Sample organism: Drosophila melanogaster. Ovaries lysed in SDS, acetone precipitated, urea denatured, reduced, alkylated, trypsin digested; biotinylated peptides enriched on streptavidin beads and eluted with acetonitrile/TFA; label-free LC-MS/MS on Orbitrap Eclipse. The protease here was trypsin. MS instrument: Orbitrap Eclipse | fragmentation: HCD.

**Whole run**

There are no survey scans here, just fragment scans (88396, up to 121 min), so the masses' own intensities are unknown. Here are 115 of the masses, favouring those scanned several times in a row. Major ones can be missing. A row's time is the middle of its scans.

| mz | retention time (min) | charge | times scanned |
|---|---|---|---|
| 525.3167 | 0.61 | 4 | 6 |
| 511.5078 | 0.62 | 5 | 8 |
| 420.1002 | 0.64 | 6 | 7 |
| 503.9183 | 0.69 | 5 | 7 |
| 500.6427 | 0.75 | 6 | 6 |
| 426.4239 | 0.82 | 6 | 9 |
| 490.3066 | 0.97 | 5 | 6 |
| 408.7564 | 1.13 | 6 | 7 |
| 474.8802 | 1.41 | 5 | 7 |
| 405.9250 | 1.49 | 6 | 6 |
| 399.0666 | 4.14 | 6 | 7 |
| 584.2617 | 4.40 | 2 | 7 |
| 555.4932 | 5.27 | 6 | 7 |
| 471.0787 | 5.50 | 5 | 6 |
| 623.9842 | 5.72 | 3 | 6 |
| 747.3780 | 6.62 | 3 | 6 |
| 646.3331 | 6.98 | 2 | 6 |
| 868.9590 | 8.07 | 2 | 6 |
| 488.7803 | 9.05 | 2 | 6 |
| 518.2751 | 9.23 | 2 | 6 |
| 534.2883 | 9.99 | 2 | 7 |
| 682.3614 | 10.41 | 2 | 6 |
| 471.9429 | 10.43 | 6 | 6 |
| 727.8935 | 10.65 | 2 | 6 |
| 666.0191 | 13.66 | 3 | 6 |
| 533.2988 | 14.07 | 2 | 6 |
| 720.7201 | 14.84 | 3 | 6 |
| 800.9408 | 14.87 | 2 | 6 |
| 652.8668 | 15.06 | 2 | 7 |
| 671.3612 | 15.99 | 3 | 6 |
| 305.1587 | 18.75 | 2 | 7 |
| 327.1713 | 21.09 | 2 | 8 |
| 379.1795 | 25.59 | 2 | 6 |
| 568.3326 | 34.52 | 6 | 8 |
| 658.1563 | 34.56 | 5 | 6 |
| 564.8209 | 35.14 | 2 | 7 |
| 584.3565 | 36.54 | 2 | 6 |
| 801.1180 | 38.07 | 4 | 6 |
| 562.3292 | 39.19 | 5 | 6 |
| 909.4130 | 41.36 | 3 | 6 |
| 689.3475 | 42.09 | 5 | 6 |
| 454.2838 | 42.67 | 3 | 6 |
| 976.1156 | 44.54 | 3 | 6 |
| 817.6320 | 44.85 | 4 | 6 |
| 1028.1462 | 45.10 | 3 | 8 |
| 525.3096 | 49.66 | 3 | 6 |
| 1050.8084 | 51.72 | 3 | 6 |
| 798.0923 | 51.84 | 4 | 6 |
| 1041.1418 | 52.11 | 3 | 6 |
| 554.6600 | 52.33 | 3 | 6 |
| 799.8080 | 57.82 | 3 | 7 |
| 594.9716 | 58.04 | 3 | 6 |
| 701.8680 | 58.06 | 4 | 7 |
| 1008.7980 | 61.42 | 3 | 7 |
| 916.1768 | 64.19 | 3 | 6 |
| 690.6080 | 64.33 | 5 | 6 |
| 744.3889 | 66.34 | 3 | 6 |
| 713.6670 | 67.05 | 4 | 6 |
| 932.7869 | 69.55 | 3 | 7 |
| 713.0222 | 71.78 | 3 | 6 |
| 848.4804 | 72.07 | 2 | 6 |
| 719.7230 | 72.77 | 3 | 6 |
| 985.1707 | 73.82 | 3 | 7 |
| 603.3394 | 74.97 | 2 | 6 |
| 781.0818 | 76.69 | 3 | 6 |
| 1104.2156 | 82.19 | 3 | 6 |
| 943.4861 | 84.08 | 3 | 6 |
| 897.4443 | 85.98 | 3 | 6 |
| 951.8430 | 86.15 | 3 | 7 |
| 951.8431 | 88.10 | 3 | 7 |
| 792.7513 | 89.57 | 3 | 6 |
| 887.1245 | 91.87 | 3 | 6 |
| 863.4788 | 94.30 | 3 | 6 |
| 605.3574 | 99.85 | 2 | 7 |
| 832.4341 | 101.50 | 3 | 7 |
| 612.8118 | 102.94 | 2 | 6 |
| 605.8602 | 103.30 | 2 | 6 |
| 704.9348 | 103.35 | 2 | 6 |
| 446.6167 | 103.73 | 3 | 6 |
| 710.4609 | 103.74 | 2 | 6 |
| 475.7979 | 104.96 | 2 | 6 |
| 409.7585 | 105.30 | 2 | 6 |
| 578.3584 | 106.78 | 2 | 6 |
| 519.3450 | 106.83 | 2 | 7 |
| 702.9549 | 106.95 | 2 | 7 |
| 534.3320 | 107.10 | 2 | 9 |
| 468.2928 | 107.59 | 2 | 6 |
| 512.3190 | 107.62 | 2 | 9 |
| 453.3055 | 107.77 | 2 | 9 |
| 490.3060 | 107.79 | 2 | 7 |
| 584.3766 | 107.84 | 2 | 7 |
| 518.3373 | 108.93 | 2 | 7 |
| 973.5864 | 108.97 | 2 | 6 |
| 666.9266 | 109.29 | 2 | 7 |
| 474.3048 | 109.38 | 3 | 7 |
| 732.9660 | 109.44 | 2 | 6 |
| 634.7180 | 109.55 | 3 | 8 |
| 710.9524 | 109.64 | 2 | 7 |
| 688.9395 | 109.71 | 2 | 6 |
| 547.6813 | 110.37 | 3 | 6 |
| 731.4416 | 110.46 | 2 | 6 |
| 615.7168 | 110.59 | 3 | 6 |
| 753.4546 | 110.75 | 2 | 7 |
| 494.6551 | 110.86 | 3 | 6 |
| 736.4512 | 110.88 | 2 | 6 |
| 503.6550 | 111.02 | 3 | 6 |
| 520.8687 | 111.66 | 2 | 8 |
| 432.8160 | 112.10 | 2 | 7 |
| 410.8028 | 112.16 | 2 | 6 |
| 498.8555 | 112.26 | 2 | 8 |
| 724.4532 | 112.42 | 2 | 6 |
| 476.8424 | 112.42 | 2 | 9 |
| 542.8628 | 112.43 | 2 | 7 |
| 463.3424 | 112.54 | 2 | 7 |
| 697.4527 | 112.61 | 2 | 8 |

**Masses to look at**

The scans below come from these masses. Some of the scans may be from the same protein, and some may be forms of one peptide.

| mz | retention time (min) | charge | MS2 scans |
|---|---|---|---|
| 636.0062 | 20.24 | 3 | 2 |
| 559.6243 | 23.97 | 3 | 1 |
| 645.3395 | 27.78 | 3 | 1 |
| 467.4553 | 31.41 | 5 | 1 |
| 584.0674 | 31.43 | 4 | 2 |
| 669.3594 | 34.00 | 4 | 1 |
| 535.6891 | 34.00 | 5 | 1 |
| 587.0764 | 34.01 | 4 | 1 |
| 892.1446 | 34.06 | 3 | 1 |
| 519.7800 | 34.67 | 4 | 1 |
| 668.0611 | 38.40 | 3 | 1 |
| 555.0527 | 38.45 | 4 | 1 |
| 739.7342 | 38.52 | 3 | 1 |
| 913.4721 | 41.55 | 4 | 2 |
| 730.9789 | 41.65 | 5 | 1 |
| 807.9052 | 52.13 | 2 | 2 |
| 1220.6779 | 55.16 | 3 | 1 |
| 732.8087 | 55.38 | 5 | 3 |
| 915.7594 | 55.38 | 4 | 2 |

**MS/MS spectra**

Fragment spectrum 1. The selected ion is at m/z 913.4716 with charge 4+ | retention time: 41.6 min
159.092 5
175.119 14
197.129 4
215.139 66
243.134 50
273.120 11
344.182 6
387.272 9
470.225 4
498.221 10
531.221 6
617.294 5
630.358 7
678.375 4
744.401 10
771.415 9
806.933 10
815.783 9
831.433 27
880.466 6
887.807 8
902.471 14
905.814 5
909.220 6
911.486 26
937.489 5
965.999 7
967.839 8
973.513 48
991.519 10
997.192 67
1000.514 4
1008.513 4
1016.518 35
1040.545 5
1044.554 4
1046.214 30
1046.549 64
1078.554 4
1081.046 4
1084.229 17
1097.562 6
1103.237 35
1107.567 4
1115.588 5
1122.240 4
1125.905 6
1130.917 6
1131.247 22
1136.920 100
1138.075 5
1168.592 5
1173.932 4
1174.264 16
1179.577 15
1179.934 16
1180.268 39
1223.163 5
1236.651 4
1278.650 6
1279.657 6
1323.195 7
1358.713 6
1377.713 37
Marked peaks:
mz,ion
159.092,imm. W
175.119,y1+
215.139,a2+
243.134,b2+
273.120,TGN internal
344.182,b3+
387.272,y3+
498.221,b5-NH3+
630.358,y5+
744.401,y6+
815.783,y22+++
831.433,y7+
887.807,y24+++
902.471,y8+
909.220,parent-NH3++++
911.486,y25+++
973.513,y26+++
997.192,y27+++
1016.518,y9+
1044.554,b19++
1046.214,y28+++
1046.549,y28+++ 13C
1084.229,y29+++
1103.237,y30+++
1136.920,y31+++
1179.577,y10+
1179.934,y32+++
1180.268,y32+++ 13C
1223.163,y22++
1236.651,b23++
1278.650,y11+
1279.657,y11+ 13C
1377.713,y12+
Proposed sequence: LETGNFAWASEGVARKTRIADVVYNASNNELVR
Reliability: almost certain, 99%

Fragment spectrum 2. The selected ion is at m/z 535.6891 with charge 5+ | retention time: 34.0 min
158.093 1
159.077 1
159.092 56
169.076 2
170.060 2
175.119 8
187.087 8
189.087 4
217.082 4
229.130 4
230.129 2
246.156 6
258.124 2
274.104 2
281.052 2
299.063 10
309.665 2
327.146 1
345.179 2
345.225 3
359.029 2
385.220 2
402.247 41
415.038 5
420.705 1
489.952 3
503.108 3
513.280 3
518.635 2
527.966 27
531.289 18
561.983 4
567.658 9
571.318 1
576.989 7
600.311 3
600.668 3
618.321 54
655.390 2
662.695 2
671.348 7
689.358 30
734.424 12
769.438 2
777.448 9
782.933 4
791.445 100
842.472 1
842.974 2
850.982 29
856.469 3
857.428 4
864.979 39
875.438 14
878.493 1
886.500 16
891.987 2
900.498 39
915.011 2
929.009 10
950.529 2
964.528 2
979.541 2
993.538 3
Marked peaks:
mz,ion
158.093,y1-NH3+
159.077,TG internal
159.092,imm. W
175.119,y1+
189.087,SE-CO internal
217.082,SE internal
229.130,y2-NH3+
230.129,AW-CO internal
246.156,y2+
258.124,AW internal
274.104,SEG internal
309.665,y6++
345.179,y7++
345.225,y3+
385.220,y4-NH3+
402.247,y4+
489.952,b14+++
513.280,y5-H2O+
527.966,b15+++
531.289,y5+
571.318,b6+
576.989,b16+++
600.311,y6-H2O+
600.668,b17+++
618.321,y6+
655.390,b12++
662.695,b18+++
671.348,y7-H2O+
689.358,y7+
734.424,b14++
782.933,b15-NH3++
791.445,b15++
856.469,b16-NH3++
857.428,y8-H2O+
864.979,b16++
875.438,y8+
891.987,b17-NH3++
900.498,b17++
993.538,b18++
Proposed sequence: GGNTKLRALRLETGNFAWASEGVAR
Reliability: almost certain, 99%

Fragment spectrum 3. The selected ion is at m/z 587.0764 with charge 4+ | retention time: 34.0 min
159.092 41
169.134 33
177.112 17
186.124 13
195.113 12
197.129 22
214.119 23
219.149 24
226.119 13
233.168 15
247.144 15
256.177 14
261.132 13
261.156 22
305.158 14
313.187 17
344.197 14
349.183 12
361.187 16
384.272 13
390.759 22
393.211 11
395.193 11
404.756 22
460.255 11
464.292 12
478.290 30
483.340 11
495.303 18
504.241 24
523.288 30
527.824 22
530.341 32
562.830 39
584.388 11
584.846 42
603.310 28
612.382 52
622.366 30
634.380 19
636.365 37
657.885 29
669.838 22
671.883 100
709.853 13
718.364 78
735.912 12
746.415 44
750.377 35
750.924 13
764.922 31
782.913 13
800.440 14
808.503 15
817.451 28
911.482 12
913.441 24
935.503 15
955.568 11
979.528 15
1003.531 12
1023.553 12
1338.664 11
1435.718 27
Marked peaks:
mz,ion
159.092,imm. W
219.149,b4-NH3++
530.341,y5+
562.830,b10++
636.365,b11++
671.883,b12++
746.415,y7+
764.922,b13++
800.440,b14++
817.451,y8+
1003.531,y9+
Proposed sequence: LRALRLETGNFAWASEGVARK
Reliability: highly likely, 90%
Looks chimeric with: RVKVEPVFVNVVKPPAEKYFVNENK, charge 5, m/z 586.73; its peaks: b2+ 256.177, y2+ 261.156, b3+ 384.272, b4+ 483.340, y4+ 504.241, y5+ 603.310, b5+ 612.382, y6+ 750.377, b7+ 808.503, y7+ 913.441, b8+ 955.568, y11+ 1338.664, y12+ 1435.718

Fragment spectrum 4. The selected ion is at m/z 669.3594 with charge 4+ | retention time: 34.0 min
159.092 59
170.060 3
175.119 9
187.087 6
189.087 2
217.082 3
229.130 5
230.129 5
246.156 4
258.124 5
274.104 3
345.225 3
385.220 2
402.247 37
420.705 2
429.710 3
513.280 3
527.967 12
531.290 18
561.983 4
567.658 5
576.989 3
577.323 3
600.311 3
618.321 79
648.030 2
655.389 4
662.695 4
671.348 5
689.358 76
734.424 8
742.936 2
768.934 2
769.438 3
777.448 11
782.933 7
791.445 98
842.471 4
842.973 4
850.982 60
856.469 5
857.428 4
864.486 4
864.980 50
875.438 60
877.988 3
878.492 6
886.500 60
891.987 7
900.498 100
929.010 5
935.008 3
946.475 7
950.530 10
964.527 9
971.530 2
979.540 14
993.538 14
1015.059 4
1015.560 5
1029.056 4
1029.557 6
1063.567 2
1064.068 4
Same neutral mass as scan 2, in a different charge state and at about the same time. Recurring here: scan 2's y1+, y2+, y3+, y4+, y5+, y6+, y7+ and y8+.
Marked peaks:
mz,ion
159.092,imm. W
175.119,y1+
189.087,SE-CO internal
217.082,SE internal
229.130,y2-NH3+
230.129,AW-CO internal
246.156,y2+
258.124,AW internal
274.104,SEG internal
345.225,y3+
385.220,y4-NH3+
402.247,y4+
429.710,y8-NH3++
513.280,y5-H2O+
527.967,b15+++
531.290,y5+
576.989,b16+++
577.323,b16+++ 13C
600.311,y6-H2O+
618.321,y6+
655.389,b12++
662.695,b18+++
671.348,y7-H2O+
689.358,y7+
734.424,b14++
782.933,b15-NH3++
791.445,b15++
856.469,b16-NH3++
857.428,y8-H2O+
864.980,b16++
875.438,y8+
891.987,b17-NH3++
900.498,b17++
946.475,y9+
993.538,b18++
1029.056,b19++
1029.557,b19++ 13C
1063.567,b20-H2O++
1064.068,b20-NH3++
Proposed sequence: GGNTKLRALRLETGNFAWASEGVAR
Reliability: almost certain, 99%

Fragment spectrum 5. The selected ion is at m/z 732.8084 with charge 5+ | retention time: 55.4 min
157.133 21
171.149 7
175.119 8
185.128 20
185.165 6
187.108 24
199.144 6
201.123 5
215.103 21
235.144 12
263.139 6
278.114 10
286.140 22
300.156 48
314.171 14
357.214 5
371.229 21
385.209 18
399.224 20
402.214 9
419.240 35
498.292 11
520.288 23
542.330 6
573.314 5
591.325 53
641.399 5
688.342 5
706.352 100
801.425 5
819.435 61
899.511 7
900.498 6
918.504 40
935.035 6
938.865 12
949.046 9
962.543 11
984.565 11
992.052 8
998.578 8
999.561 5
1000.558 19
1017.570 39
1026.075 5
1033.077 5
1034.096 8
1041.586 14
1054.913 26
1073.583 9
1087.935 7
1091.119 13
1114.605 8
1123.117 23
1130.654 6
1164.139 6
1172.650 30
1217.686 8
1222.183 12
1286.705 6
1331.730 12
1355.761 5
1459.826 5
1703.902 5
Marked peaks:
mz,ion
157.133,a2+
171.149,VV-CO internal
175.119,y1+
185.128,b2+
187.108,DV-CO internal
199.144,VV internal
201.123,SI internal
215.103,DV internal
235.144,VY-CO internal
263.139,VY internal
278.114,YN internal
286.140,ADV internal
300.156,b3+
314.171,DVV internal
371.229,a4+
385.209,ADVV internal
399.224,b4+
402.214,y3-NH3+
419.240,y3+
498.292,b5+
520.288,y4+
573.314,y5-H2O+
591.325,y5+
688.342,y6-H2O+
706.352,y6+
801.425,y7-H2O+
819.435,y7+
900.498,y8-H2O+
918.504,y8+
938.865,y25+++
962.543,y26+++
999.561,y9-H2O+
1000.558,y27+++
1017.570,y9+
1054.913,y28+++
1087.935,y29+++
1130.654,y10+
1217.686,y11+
1331.730,y12+
1355.761,y24-NH3++
1459.826,y13+
Proposed sequence: IADVVYNASNNELVRTKTLVKNSIVVIDATPFR
Reliability: almost certain, 99%

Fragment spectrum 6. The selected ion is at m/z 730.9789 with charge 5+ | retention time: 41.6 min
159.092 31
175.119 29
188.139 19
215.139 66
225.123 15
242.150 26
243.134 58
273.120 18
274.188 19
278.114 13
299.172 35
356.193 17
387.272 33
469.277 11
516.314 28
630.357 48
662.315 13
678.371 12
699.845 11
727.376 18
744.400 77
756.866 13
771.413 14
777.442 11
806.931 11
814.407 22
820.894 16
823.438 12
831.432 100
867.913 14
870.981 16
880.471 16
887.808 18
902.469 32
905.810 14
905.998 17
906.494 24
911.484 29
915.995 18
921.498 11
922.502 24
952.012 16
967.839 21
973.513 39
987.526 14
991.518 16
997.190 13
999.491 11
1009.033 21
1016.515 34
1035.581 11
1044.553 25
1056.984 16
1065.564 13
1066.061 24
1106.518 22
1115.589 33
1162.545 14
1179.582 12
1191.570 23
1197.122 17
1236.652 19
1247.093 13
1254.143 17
Same neutral mass as scan 1, at another charge and at about the same time. The peaks in common include that scan's y7+, y8+, y9+, y10+, y24+++, y25+++, y26+++ and y27+++.
Marked peaks:
mz,ion
159.092,imm. W
175.119,y1+
215.139,a2+
225.123,b2-H2O+
243.134,b2+
273.120,TGN internal
274.188,y2+
278.114,YN internal
387.272,y3+
516.314,y4+
630.357,y5+
662.315,b6+
727.376,parent-H2O^5
744.400,y6+
814.407,y7-NH3+
831.432,y7+
887.808,y24+++
902.469,y8+
911.484,y25+++
973.513,y26+++
997.190,y27+++
999.491,y9-NH3+
1016.515,y9+
1044.553,b19++
1162.545,y10-NH3+
1179.582,y10+
1236.652,b23++
Proposed sequence: LETGNFAWASEGVARKTRIADVVYNASNNELVR
Reliability: almost certain, 99%

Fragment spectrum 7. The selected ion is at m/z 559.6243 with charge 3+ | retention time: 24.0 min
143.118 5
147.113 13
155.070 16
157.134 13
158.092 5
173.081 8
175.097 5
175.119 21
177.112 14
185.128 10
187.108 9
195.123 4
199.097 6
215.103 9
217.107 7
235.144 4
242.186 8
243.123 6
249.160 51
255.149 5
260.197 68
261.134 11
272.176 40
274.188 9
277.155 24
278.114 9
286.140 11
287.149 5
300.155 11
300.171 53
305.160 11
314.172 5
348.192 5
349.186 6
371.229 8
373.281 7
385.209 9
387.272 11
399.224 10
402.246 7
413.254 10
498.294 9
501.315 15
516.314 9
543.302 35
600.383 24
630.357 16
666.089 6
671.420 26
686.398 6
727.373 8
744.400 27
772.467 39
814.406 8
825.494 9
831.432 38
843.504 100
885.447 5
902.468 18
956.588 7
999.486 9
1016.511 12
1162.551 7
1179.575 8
Relative to scan 1, the neutral mass is about 1974.01 Da lighter. Shared peaks include that scan's y1+, y3+, y5+, y6+, y7+, y8+, y9+ and y10+.
Marked peaks:
mz,ion
157.134,a2+
158.092,y1-NH3+
175.119,y1+
185.128,b2+
274.188,y2+
286.140,ADV internal
300.155,b3+
314.172,DVV internal
371.229,a4+
385.209,ADVV internal
387.272,y3+
399.224,b4+
498.294,b5+
516.314,y4+
630.357,y5+
727.373,y6-NH3+
744.400,y6+
814.406,y7-NH3+
831.432,y7+
885.447,y8-NH3+
902.468,y8+
999.486,y9-NH3+
1016.511,y9+
1162.551,y10-NH3+
1179.575,y10+
Proposed sequence: IADVVYNASNNELVR
Reliability: almost certain, 99%
Looks chimeric with: YLATAVVINR, charge 2, m/z 560.33; its peaks: b2+ 277.155, b3+ 348.192, y3+ 402.246, y4+ 501.315, y5+ 600.383, y6+ 671.420, y7+ 772.467, y8+ 843.504, y9+ 956.588

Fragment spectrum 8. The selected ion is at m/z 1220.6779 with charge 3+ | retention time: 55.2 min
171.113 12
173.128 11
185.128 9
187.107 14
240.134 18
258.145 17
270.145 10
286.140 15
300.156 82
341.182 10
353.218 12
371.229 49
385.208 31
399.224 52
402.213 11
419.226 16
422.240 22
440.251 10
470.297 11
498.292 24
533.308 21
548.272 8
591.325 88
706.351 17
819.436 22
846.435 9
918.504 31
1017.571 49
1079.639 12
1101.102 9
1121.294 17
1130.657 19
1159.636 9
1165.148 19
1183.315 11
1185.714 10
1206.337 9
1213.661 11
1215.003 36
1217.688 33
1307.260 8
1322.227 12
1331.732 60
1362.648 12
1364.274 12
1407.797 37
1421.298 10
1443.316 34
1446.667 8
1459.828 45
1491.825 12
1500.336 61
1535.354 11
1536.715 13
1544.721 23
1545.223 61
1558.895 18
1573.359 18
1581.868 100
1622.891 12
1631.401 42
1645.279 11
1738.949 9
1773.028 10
The same neutral mass as scan 5, in a different charge state and at about the same time. Shared peaks include that scan's y6+, y7+, y8+, y9+, y10+, y11+, y12+ and y13+.
Marked peaks:
mz,ion
185.128,b2+
270.145,ATP internal
286.140,ADV internal
300.156,b3+
371.229,a4+
385.208,ADVV internal
399.224,b4+
402.213,y3-NH3+
470.297,a5+
498.292,b5+
591.325,y5+
706.351,y6+
819.436,y7+
846.435,b8+
918.504,y8+
1017.571,y9+
1079.639,y19++
1101.102,b20++
1130.657,y10+
1165.148,b21++
1185.714,y21++
1213.661,b22-NH3++
1215.003,parent-NH3+++
1217.688,y11+
1307.260,y23++
1322.227,b24++
1331.732,y12+
1364.274,y24++
1407.797,y25++
1421.298,b26++
1443.316,y26++
1459.828,y13+
1491.825,y27-NH3++
1500.336,y27++
1535.354,b28++
1558.895,y14+
1573.359,y28-NH3++
1581.868,y28++
1622.891,y29-NH3++
1631.401,y29++
1773.028,y16+
Proposed sequence: IADVVYNASNNELVRTKTLVKNSIVVIDATPFR
Reliability: almost certain, 99%

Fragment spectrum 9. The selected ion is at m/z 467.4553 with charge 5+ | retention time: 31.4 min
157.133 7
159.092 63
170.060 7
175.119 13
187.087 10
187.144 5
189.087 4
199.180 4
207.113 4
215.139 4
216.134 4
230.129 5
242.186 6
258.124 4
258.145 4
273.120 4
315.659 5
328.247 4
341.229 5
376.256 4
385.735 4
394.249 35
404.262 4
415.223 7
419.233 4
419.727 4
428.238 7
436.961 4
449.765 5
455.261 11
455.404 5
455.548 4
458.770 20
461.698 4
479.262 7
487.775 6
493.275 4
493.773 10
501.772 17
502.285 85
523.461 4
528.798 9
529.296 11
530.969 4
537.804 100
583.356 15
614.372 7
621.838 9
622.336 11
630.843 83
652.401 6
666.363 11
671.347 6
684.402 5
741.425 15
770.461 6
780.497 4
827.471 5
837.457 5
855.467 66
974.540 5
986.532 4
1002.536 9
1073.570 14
Marked peaks:
mz,ion
157.133,a2+
159.092,imm. W
175.119,y1+
230.129,AW-CO internal
258.124,AW internal
273.120,TGN internal
341.229,b3+
385.735,y7-NH3++
394.249,y7++
404.262,y3+
419.233,b8-H2O++
419.727,b8-NH3++
428.238,b8++
449.765,y8-H2O++
458.770,y8++
493.773,y9-NH3++
501.772,b9++
502.285,y9++
528.798,y10-H2O++
529.296,y10-NH3++
537.804,y10++
583.356,b5+
614.372,y5-NH3+
621.838,y11-H2O++
622.336,y11-NH3++
630.843,y11++
666.363,y12++
684.402,b6+
741.425,b7+
770.461,y7-NH3+
827.471,a8+
837.457,b8-H2O+
855.467,b8+
974.540,a9+
986.532,y9-NH3+
1002.536,b9+
1073.570,b10+
Proposed sequence: ALRLETGNFAWASEGVARKTR
Reliability: almost certain, 99%

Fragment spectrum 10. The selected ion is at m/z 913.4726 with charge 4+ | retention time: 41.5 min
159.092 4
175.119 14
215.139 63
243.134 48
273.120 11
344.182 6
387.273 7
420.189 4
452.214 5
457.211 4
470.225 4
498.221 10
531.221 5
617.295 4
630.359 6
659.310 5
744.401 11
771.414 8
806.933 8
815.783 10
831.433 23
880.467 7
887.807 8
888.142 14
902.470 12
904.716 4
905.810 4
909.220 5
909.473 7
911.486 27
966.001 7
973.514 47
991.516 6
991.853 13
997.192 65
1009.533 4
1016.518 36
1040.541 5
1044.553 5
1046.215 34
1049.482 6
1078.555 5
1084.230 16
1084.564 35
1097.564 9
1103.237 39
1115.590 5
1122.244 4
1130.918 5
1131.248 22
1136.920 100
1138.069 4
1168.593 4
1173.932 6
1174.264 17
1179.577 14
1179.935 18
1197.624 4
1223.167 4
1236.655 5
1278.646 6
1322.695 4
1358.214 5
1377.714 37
The same neutral mass as scan 6, in a different charge state and at about the same time. The peaks in common include that scan's y7+, y8+, y9+, y10+, y24+++, y25+++, y26+++ and y27+++.
Marked peaks:
mz,ion
159.092,imm. W
175.119,y1+
215.139,a2+
243.134,b2+
273.120,TGN internal
344.182,b3+
387.273,y3+
420.189,TGNF internal
498.221,b5-NH3+
630.359,y5+
744.401,y6+
815.783,y22+++
831.433,y7+
887.807,y24+++
888.142,y24+++ 13C
902.470,y8+
909.220,parent-NH3++++
909.473,parent-NH3++++ 13C
911.486,y25+++
973.514,y26+++
997.192,y27+++
1016.518,y9+
1044.553,b19++
1046.215,y28+++
1084.230,y29+++
1084.564,y29+++ 13C
1103.237,y30+++
1136.920,y31+++
1179.577,y10+
1179.935,y32+++
1223.167,y22++
1236.655,b23++
1278.646,y11+
1322.695,y24-NH3++
1358.214,y25-NH3++
1377.714,y12+
Proposed sequence: LETGNFAWASEGVARKTRIADVVYNASNNELVR
Reliability: almost certain, 99%

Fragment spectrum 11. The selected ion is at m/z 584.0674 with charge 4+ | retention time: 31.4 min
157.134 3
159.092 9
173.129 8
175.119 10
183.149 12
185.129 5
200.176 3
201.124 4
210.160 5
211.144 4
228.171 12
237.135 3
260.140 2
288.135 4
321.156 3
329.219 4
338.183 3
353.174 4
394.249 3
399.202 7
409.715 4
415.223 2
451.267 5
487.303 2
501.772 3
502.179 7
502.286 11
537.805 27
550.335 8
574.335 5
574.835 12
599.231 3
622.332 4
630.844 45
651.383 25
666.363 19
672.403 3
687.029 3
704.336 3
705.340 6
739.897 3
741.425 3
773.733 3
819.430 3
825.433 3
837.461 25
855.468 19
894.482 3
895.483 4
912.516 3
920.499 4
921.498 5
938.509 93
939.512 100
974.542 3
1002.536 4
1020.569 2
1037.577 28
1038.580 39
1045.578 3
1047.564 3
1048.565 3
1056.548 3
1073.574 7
Same neutral mass as scan 9, at another charge and at about the same time. Shared peaks include that scan's b9++, b10+, y1+, y7++, y9++, y10++, y11++ and y12++.
Marked peaks:
mz,ion
157.134,a2+
159.092,imm. W
175.119,y1+
185.129,b2+
394.249,y7++
501.772,b9++
502.286,y9++
537.805,y10++
622.332,y11-NH3++
630.844,y11++
666.363,y12++
739.897,y13++
741.425,b7+
825.433,y15++
837.461,b8-H2O+
855.468,b8+
974.542,a9+
1002.536,b9+
1045.578,a10+
1056.548,b10-NH3+
1073.574,b10+
Proposed sequence: ALRLETGNFAWASEGVARKTR
Reliability: almost certain, 99%
Looks chimeric with: KVTWTVLYR, charge 2, m/z 583.34; its peaks: b2+ 228.171, b3+ 329.219, y2+ 338.183, y3+ 451.267, y4+ 550.335, y5+ 651.383, y7+ 938.509, y8+ 1037.577

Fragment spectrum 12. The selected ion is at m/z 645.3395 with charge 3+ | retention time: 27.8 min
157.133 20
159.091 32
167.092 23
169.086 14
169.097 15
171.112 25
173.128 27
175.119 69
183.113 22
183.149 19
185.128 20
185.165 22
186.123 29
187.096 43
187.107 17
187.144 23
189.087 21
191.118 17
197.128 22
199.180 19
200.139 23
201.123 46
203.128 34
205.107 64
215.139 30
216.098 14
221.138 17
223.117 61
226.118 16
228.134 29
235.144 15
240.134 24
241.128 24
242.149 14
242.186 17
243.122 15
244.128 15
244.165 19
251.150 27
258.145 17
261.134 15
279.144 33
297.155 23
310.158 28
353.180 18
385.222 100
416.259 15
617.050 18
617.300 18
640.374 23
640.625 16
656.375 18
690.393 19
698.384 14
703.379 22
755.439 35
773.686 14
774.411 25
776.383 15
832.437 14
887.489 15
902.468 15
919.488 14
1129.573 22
Marked peaks:
mz,ion
175.119,y1+
186.123,b3++
241.128,b2-NH3+
656.375,b6+
755.439,b7+
902.468,y8+
Proposed sequence: TRIADVVYNASNNELVR
Reliability: about even, 45%
Other candidates: other (about even, 55%)

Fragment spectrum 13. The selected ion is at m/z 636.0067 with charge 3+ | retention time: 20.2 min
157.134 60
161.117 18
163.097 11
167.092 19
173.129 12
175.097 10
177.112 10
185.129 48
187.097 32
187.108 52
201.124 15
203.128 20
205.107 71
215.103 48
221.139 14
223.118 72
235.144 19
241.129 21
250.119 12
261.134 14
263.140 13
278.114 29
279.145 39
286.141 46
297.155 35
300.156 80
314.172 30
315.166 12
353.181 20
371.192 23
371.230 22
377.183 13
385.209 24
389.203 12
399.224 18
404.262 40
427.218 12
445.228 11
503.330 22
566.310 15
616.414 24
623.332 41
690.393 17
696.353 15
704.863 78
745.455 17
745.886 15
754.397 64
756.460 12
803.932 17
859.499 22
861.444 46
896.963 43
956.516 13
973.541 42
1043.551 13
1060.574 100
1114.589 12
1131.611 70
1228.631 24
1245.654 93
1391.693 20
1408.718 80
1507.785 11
Compared with scan 7, the neutral mass is about 229.15 Da heavier. Recurring here: that scan's b2+, b3+ and b4+. Shifted by that mass: scan 7's y1+ to 404.262 (y3+ here), y2+ to 503.330 (y4+ here), y3+ to 616.414 (y5+ here), y4+ to 745.455 (y6+ here), y5+ to 859.499 (y7+ here).
Marked peaks:
mz,ion
157.134,a2+
185.129,b2+
187.108,DV-CO internal
215.103,DV internal
235.144,VY-CO internal
250.119,YN-CO internal
263.140,VY internal
278.114,YN internal
286.141,ADV internal
300.156,b3+
314.172,DVV internal
371.230,a4+
377.183,VYN internal
385.209,ADVV internal
399.224,b4+
404.262,y3+
503.330,y4+
566.310,y10++
616.414,y5+
623.332,y11++
696.353,y12-NH3++
704.863,y12++
745.455,y6+
745.886,y13-NH3++
754.397,y13++
803.932,y14++
859.499,y7+
861.444,y15++
896.963,y16++
956.516,y8-NH3+
973.541,y8+
1043.551,y9-NH3+
1060.574,y9+
1114.589,y10-NH3+
1131.611,y10+
1228.631,y11-NH3+
1245.654,y11+
1391.693,y12-NH3+
1408.718,y12+
1507.785,y13+
Proposed sequence: IADVVYNASNNELVRTK
Reliability: almost certain, 99%

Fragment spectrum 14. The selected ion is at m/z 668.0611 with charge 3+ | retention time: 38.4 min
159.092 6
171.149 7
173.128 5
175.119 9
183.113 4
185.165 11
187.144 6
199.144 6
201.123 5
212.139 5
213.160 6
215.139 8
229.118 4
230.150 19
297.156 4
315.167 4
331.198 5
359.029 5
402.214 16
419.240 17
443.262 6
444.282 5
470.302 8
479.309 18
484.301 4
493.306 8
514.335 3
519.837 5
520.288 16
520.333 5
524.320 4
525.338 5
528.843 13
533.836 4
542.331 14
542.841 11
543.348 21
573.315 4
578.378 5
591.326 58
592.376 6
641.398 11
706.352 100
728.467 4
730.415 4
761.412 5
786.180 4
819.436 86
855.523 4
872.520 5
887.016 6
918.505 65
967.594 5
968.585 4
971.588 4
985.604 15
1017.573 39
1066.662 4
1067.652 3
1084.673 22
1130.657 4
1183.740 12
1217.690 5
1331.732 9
Against scan 5, this peptide measures about 1657.84 Da lighter. Shared peaks include scan 5's y5+, y6+, y7+, y8+, y9+, y10+, y11+ and y12+.
Marked peaks:
mz,ion
171.149,VV-CO internal
173.128,SI-CO internal
175.119,y1+
183.113,SI-H2O internal
185.165,LV-CO internal
187.144,TL-CO internal
199.144,VV internal
201.123,SI internal
212.139,b2-H2O+
213.160,LV internal
215.139,TL internal
229.118,ID internal
230.150,b2+
297.156,NSI-H2O internal
315.167,NSI internal
331.198,b3+
402.214,y3-NH3+
419.240,y3+
443.262,KNSI internal
444.282,b4+
484.301,b9-H2O++
493.306,b9++
520.288,y4+
525.338,b5-H2O+
533.836,b10-H2O++
542.841,b10++
543.348,b5+
573.315,y5-H2O+
591.326,y5+
592.376,b11++
706.352,y6+
730.415,y13++
819.436,y7+
872.520,b8+
887.016,y16++
918.505,y8+
967.594,b9-H2O+
968.585,b9-NH3+
985.604,b9+
1017.573,y9+
1066.662,b10-H2O+
1067.652,b10-NH3+
1084.673,b10+
1130.657,y10+
1183.740,b11+
1217.690,y11+
1331.732,y12+
Proposed sequence: TKTLVKNSIVVIDATPFR
Reliability: almost certain, 99%

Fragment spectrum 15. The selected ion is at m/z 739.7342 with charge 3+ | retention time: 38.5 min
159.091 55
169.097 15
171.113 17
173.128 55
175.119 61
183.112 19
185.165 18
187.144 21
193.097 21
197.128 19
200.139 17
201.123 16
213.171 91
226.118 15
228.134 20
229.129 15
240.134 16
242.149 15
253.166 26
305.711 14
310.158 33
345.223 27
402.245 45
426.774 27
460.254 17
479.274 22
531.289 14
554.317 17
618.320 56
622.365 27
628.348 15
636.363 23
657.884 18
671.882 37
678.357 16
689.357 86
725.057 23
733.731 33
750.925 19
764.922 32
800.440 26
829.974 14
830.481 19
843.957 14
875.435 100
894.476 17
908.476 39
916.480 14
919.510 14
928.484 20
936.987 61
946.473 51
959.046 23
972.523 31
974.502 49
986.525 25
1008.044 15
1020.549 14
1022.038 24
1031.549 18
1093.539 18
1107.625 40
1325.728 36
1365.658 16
Relative to scan 3, this peptide measures about 128.10 Da lighter. Recurring here: scan 3's b11++, b12++, b13++ and b14++. Shifted by that mass: scan 3's y5+ to 402.245 (y4+ here), y7+ to 618.320 (y6+ here), y8+ to 689.357 (y7+ here), y9+ to 875.435 (y8+ here).
Marked peaks:
mz,ion
159.091,imm. W
171.113,VA internal
175.119,y1+
228.134,GVA internal
229.129,y2-NH3+
253.166,b2-NH3+
305.711,b5++
345.223,y3+
402.245,y4+
426.774,b7++
531.289,y5+
554.317,b10-NH3++
618.320,y6+
636.363,b11++
671.882,b12++
689.357,y7+
733.731,parent-H2O+++
764.922,b13++
800.440,b14++
843.957,b15++
875.435,y8+
908.476,b16++
936.987,b17++
946.473,y9+
974.502,y18++
986.525,b18++
1022.038,b19++
1093.539,y10+
1107.625,b10-NH3+
1325.728,b12-NH3+
1365.658,y13+
Proposed sequence: LRALRLETGNFAWASEGVAR
Reliability: almost certain, 99%

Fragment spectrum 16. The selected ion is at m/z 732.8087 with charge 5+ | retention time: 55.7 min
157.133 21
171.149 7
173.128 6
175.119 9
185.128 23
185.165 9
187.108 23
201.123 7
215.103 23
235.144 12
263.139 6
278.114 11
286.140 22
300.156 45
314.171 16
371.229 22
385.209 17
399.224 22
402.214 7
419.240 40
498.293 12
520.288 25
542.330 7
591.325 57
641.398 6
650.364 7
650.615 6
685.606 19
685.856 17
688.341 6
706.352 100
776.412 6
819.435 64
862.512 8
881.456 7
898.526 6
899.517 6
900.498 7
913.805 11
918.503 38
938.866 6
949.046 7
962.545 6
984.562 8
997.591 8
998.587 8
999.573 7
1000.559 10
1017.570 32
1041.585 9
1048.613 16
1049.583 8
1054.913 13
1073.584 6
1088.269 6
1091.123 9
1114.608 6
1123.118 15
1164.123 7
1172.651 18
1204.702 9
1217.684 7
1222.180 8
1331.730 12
Same precursor as scan 5 and at about the same time. Recurring here: scan 5's y8+, y9+, y11+, y12+, y25+++, y26+++, y27+++ and y28+++.
Marked peaks:
mz,ion
157.133,a2+
173.128,SI-CO internal
175.119,y1+
185.128,b2+
187.108,DV-CO internal
201.123,SI internal
215.103,DV internal
235.144,VY-CO internal
263.139,VY internal
278.114,YN internal
286.140,ADV internal
300.156,b3+
314.171,DVV internal
371.229,a4+
385.209,ADVV internal
399.224,b4+
402.214,y3-NH3+
419.240,y3+
498.293,b5+
520.288,y4+
591.325,y5+
688.341,y6-H2O+
706.352,y6+
819.435,y7+
900.498,y8-H2O+
918.503,y8+
938.866,y25+++
962.545,y26+++
1000.559,y27+++
1017.570,y9+
1054.913,y28+++
1217.684,y11+
1331.730,y12+
Proposed sequence: IADVVYNASNNELVRTKTLVKNSIVVIDATPFR
Reliability: almost certain, 99%

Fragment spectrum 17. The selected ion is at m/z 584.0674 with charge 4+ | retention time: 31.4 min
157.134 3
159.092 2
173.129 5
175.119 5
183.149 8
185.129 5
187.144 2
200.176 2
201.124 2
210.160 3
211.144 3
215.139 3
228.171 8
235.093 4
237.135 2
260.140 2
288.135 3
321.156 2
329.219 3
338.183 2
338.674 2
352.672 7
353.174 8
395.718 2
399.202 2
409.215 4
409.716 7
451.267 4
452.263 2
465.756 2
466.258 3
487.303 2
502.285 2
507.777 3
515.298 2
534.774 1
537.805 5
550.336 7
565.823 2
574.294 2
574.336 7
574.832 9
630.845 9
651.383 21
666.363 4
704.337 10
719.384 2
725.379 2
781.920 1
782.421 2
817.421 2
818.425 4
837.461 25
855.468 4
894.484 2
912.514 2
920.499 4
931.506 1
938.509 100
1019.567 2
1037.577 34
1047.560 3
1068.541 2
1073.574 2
Same precursor as scan 11 and at about the same time. Shared peaks include scan 11's b2+, b8+, b10+, y1+, y9++, y10++, y11++ and y12++.
Marked peaks:
mz,ion
157.134,a2+
159.092,imm. W
175.119,y1+
185.129,b2+
502.285,y9++
537.805,y10++
630.845,y11++
666.363,y12++
837.461,b8-H2O+
855.468,b8+
1073.574,b10+
Proposed sequence: ALRLETGNFAWASEGVARKTR
Reliability: highly likely, 90%
Looks chimeric with: KVTWTVLYR, charge 2, m/z 583.34; its peaks: b2+ 228.171, b3+ 329.219, y2+ 338.183, y3+ 451.267, b4+ 515.298, y4+ 550.336, y5+ 651.383, y7+ 938.509, y8+ 1037.577

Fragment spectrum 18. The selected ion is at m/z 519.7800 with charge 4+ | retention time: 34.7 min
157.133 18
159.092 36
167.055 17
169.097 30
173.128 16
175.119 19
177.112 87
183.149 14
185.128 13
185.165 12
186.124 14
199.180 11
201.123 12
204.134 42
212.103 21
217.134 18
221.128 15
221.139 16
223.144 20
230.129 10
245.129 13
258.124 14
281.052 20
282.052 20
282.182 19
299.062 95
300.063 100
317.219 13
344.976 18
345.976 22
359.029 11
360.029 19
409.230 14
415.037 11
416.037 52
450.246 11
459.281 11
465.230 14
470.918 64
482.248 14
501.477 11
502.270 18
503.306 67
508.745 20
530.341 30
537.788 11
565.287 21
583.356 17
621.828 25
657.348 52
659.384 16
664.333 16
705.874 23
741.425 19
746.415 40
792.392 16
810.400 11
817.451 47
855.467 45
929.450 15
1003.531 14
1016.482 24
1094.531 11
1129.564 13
Compared with scan 9, this peptide measures about 257.15 Da lighter. Shared peaks include scan 9's b5+, b7+ and b8+. Shifted by that mass, divided by the ion's charge: scan 9's y10++ to 409.230 (y8++ here), y11++ to 502.270 (y9++ here), y12++ to 537.788 (y10++ here).
Marked peaks:
mz,ion
157.133,a2+
159.092,imm. W
185.128,b2+
409.230,y8++
502.270,y9++
530.341,y5+
537.788,y10++
583.356,b5+
659.384,y6+
741.425,b7+
746.415,y7+
817.451,y8+
855.467,b8+
1003.531,y9+
Proposed sequence: ALRLETGNFAWASEGVARK
Reliability: almost certain, 99%

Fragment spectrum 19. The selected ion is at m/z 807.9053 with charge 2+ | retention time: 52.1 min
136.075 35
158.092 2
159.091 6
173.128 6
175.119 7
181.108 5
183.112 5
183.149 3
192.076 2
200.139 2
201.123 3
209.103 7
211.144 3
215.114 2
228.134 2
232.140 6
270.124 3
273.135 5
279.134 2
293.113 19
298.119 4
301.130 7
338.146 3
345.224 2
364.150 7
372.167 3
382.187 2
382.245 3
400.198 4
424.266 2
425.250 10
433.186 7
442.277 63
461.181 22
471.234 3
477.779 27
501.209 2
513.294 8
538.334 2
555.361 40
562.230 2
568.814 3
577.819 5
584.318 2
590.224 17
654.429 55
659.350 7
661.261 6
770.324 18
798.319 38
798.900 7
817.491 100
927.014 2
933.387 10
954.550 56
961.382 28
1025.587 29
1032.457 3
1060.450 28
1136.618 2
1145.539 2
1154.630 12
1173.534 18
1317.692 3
Marked peaks:
mz,ion
136.075,imm. Y
158.092,y1-NH3+
159.091,imm. W
175.119,y1+
181.108,AH-CO internal
183.149,LP-CO internal
209.103,AH internal
211.144,LP internal
215.114,y2-NH3+
232.140,y2+
270.124,a2+
273.135,HY-CO internal
293.113,YE internal
298.119,b2+
301.130,HY internal
338.146,EAH internal
345.224,y3+
364.150,YEA internal
372.167,AHY internal
400.198,HYV internal
424.266,y4-H2O+
425.250,y4-NH3+
433.186,a3+
442.277,y4+
461.181,b3+
471.234,AHYV internal
477.779,y8++
501.209,YEAH internal
513.294,y9++
538.334,y5-NH3+
555.361,y5+
562.230,a4+
568.814,y10-H2O++
577.819,y10++
590.224,b4+
654.429,y6+
659.350,y11++
661.261,b5+
770.324,a6+
798.319,b6+
798.900,parent-H2O++
817.491,y7+
933.387,a7+
954.550,y8+
961.382,b7+
1025.587,y9+
1032.457,a8+
1060.450,b8+
1136.618,y10-H2O+
1145.539,a9+
1154.630,y10+
1173.534,b9+
1317.692,y11+
Proposed sequence: (pyro)-QWYEAHYVLPLGR
Reliability: almost certain, 99%

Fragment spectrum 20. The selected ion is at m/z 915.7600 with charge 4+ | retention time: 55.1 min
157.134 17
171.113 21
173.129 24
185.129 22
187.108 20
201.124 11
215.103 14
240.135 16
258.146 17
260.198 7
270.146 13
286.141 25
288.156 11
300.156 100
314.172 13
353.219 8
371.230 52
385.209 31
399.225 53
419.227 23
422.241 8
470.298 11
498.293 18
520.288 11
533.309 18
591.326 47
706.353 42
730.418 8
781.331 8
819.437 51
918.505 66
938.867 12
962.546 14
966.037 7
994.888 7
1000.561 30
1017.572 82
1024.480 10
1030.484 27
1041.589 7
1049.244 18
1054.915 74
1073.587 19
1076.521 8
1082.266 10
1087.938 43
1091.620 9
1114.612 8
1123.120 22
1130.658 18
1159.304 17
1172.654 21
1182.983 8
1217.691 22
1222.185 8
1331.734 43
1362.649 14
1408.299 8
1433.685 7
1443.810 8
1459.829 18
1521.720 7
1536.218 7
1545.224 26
The same neutral mass as scan 8, in a different charge state and at about the same time. The peaks in common include scan 8's y6+, y7+, y8+, y9+, y10+, y11+, y12+ and y13+.
Marked peaks:
mz,ion
157.134,a2+
173.129,SI-CO internal
185.129,b2+
187.108,DV-CO internal
201.124,SI internal
215.103,DV internal
270.146,ATP internal
286.141,ADV internal
300.156,b3+
314.172,DVV internal
371.230,a4+
385.209,ADVV internal
399.225,b4+
470.298,a5+
498.293,b5+
520.288,y4+
591.326,y5+
706.353,y6+
730.418,y13++
819.437,y7+
918.505,y8+
938.867,y25+++
962.546,y26+++
1000.561,y27+++
1017.572,y9+
1030.484,b10-NH3+
1054.915,y28+++
1087.938,y29+++
1130.658,y10+
1159.304,y31+++
1182.983,y32+++
1217.691,y11+
1331.734,y12+
1459.829,y13+
Proposed sequence: IADVVYNASNNELVRTKTLVKNSIVVIDATPFR
Reliability: almost certain, 99%

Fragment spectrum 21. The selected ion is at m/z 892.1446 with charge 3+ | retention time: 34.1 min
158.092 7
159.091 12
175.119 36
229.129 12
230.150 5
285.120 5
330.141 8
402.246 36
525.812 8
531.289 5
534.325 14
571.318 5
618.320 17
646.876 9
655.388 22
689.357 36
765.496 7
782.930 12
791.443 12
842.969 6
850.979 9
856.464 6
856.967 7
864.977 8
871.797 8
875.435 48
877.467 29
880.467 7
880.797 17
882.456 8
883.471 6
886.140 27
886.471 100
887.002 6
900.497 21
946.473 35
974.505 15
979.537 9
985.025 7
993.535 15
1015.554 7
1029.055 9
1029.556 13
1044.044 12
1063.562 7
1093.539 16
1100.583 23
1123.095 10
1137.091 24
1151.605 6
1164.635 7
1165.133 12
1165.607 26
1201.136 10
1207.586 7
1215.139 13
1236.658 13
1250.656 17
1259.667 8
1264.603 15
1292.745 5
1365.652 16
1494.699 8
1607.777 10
Same neutral mass as scan 2, in a different charge state and at about the same time. Shared peaks include that scan's b17++, b18++, y1+, y4+, y5+, y6+, y7+ and y8+.
Marked peaks:
mz,ion
158.092,y1-NH3+
159.091,imm. W
175.119,y1+
229.129,y2-NH3+
230.150,TK internal
330.141,b4+
402.246,y4+
525.812,b10-NH3++
531.289,y5+
534.325,b10++
571.318,b6+
618.320,y6+
646.876,b12-NH3++
655.388,b12++
689.357,y7+
782.930,b15-NH3++
791.443,b15++
856.464,b16-NH3++
856.967,b16-NH3++ 13C
864.977,b16++
875.435,y8+
886.140,parent-H2O+++
886.471,parent-NH3+++
900.497,b17++
946.473,y9+
974.505,y18++
985.025,b18-NH3++
993.535,b18++
1029.055,b19++
1029.556,b19++ 13C
1044.044,y19-NH3++
1063.562,b20-H2O++
1093.539,y10+
1100.583,y20-NH3++
1137.091,b21++
1164.635,y21-NH3++
1165.133,y21-NH3++ 13C
1165.607,b22++
1207.586,y11+
1215.139,b23++
1250.656,b24++
1264.603,y12+
1292.745,b12-NH3+
1365.652,y13+
1494.699,y14+
1607.777,y15+
Proposed sequence: GGNTKLRALRLETGNFAWASEGVAR
Reliability: almost certain, 99%

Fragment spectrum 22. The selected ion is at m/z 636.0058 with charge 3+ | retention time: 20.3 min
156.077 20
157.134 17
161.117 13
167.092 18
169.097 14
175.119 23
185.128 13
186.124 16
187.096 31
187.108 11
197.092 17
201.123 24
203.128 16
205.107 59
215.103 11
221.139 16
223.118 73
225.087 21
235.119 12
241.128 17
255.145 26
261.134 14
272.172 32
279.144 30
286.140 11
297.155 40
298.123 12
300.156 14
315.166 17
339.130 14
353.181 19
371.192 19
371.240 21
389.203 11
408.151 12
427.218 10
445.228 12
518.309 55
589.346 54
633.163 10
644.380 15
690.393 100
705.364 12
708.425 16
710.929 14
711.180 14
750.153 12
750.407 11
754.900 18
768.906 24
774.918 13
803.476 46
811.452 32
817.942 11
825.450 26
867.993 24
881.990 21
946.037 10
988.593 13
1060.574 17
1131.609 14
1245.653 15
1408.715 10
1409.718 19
The same precursor as scan 13 and at about the same time. The peaks in common include that scan's b2+, b3+, y9+, y10+, y11+ and y12+.
Marked peaks:
mz,ion
157.134,a2+
185.128,b2+
300.156,b3+
1060.574,y9+
1131.609,y10+
1245.653,y11+
1408.715,y12+
Proposed sequence: IADVVYNASNNELVRTK
Reliability: highly likely, 90%

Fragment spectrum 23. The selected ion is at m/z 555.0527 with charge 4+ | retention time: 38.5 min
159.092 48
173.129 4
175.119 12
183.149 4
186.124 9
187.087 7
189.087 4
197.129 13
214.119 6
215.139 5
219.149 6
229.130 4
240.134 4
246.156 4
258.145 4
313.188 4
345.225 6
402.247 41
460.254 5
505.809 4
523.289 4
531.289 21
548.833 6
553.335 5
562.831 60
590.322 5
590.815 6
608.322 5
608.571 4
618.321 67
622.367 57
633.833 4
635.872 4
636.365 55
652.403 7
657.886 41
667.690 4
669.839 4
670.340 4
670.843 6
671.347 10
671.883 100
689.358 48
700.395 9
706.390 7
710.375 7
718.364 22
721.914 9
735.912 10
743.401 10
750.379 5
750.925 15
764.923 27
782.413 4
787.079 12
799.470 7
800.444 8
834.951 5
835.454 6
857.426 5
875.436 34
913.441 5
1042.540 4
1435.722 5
The same neutral mass as scan 15, at another charge and at about the same time. The peaks in common include scan 15's b14++, y1+, y3+, y4+, y5+, y6+, y7+ and y8+.
Marked peaks:
mz,ion
159.092,imm. W
175.119,y1+
219.149,b4-NH3++
229.130,y2-NH3+
246.156,y2+
345.225,y3+
402.247,y4+
505.809,b9++
531.289,y5+
562.831,b10++
618.321,y6+
636.365,b11++
671.347,y7-H2O+
671.883,b12++
689.358,y7+
764.923,b13++
800.444,b14++
834.951,b15-H2O++
835.454,b15-H2O++ 13C
857.426,y8-H2O+
875.436,y8+
Proposed sequence: LRALRLETGNFAWASEGVAR
Reliability: almost certain, 99%
Looks chimeric with: VKVEPVFVNVVKPPAEKYFVNENK, charge 5, m/z 555.51; its peaks: b5+ 553.335, b6+ 652.403, y6+ 750.379, b7+ 799.470, y7+ 913.441, y12+ 1435.722

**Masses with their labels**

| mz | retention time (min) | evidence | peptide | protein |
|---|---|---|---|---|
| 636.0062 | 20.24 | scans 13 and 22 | IADVVYNASNNELVRTK | RpS8 |
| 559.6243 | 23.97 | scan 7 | IADVVYNASNNELVR | RpS8 |
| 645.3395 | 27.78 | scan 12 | TRIADVVYNASNNELVR (only a guess) | RpS8, if the peptide is right |
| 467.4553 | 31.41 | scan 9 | ALRLETGNFAWASEGVARKTR | RpS8 |
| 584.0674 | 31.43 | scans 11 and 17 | ALRLETGNFAWASEGVARKTR | RpS8 |
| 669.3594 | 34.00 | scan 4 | GGNTKLRALRLETGNFAWASEGVAR | RpS8 |
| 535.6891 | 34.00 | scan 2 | GGNTKLRALRLETGNFAWASEGVAR | RpS8 |
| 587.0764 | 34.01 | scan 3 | LRALRLETGNFAWASEGVARK | RpS8 |
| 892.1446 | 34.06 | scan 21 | GGNTKLRALRLETGNFAWASEGVAR | RpS8 |
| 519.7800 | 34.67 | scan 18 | ALRLETGNFAWASEGVARK | RpS8 |
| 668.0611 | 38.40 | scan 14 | TKTLVKNSIVVIDATPFR | RpS8 |
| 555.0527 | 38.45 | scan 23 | LRALRLETGNFAWASEGVAR | RpS8 |
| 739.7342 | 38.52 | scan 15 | LRALRLETGNFAWASEGVAR | RpS8 |
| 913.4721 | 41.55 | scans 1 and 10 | LETGNFAWASEGVARKTRIADVVYNASNNELVR | RpS8 |
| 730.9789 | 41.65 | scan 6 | LETGNFAWASEGVARKTRIADVVYNASNNELVR | RpS8 |
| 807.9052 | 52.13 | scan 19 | (pyro)-QWYEAHYVLPLGR | RpS8 |
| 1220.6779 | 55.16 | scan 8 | IADVVYNASNNELVRTKTLVKNSIVVIDATPFR | RpS8 |
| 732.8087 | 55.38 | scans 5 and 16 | IADVVYNASNNELVRTKTLVKNSIVVIDATPFR | RpS8 |
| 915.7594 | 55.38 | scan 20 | IADVVYNASNNELVRTKTLVKNSIVVIDATPFR | RpS8 |

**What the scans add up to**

- Scans 1, 2, 3, 4, 5, 6, 7, 8, 9, 10, 11, 13, 14, 15, 16, 17, 18, 19, 20, 21, 22 and 23: 11 peptides of Small ribosomal subunit protein eS8 (RpS8, Q8MLY8). These scans cover residues 50-123 of its 208 residues. Scan 12 may belong here too.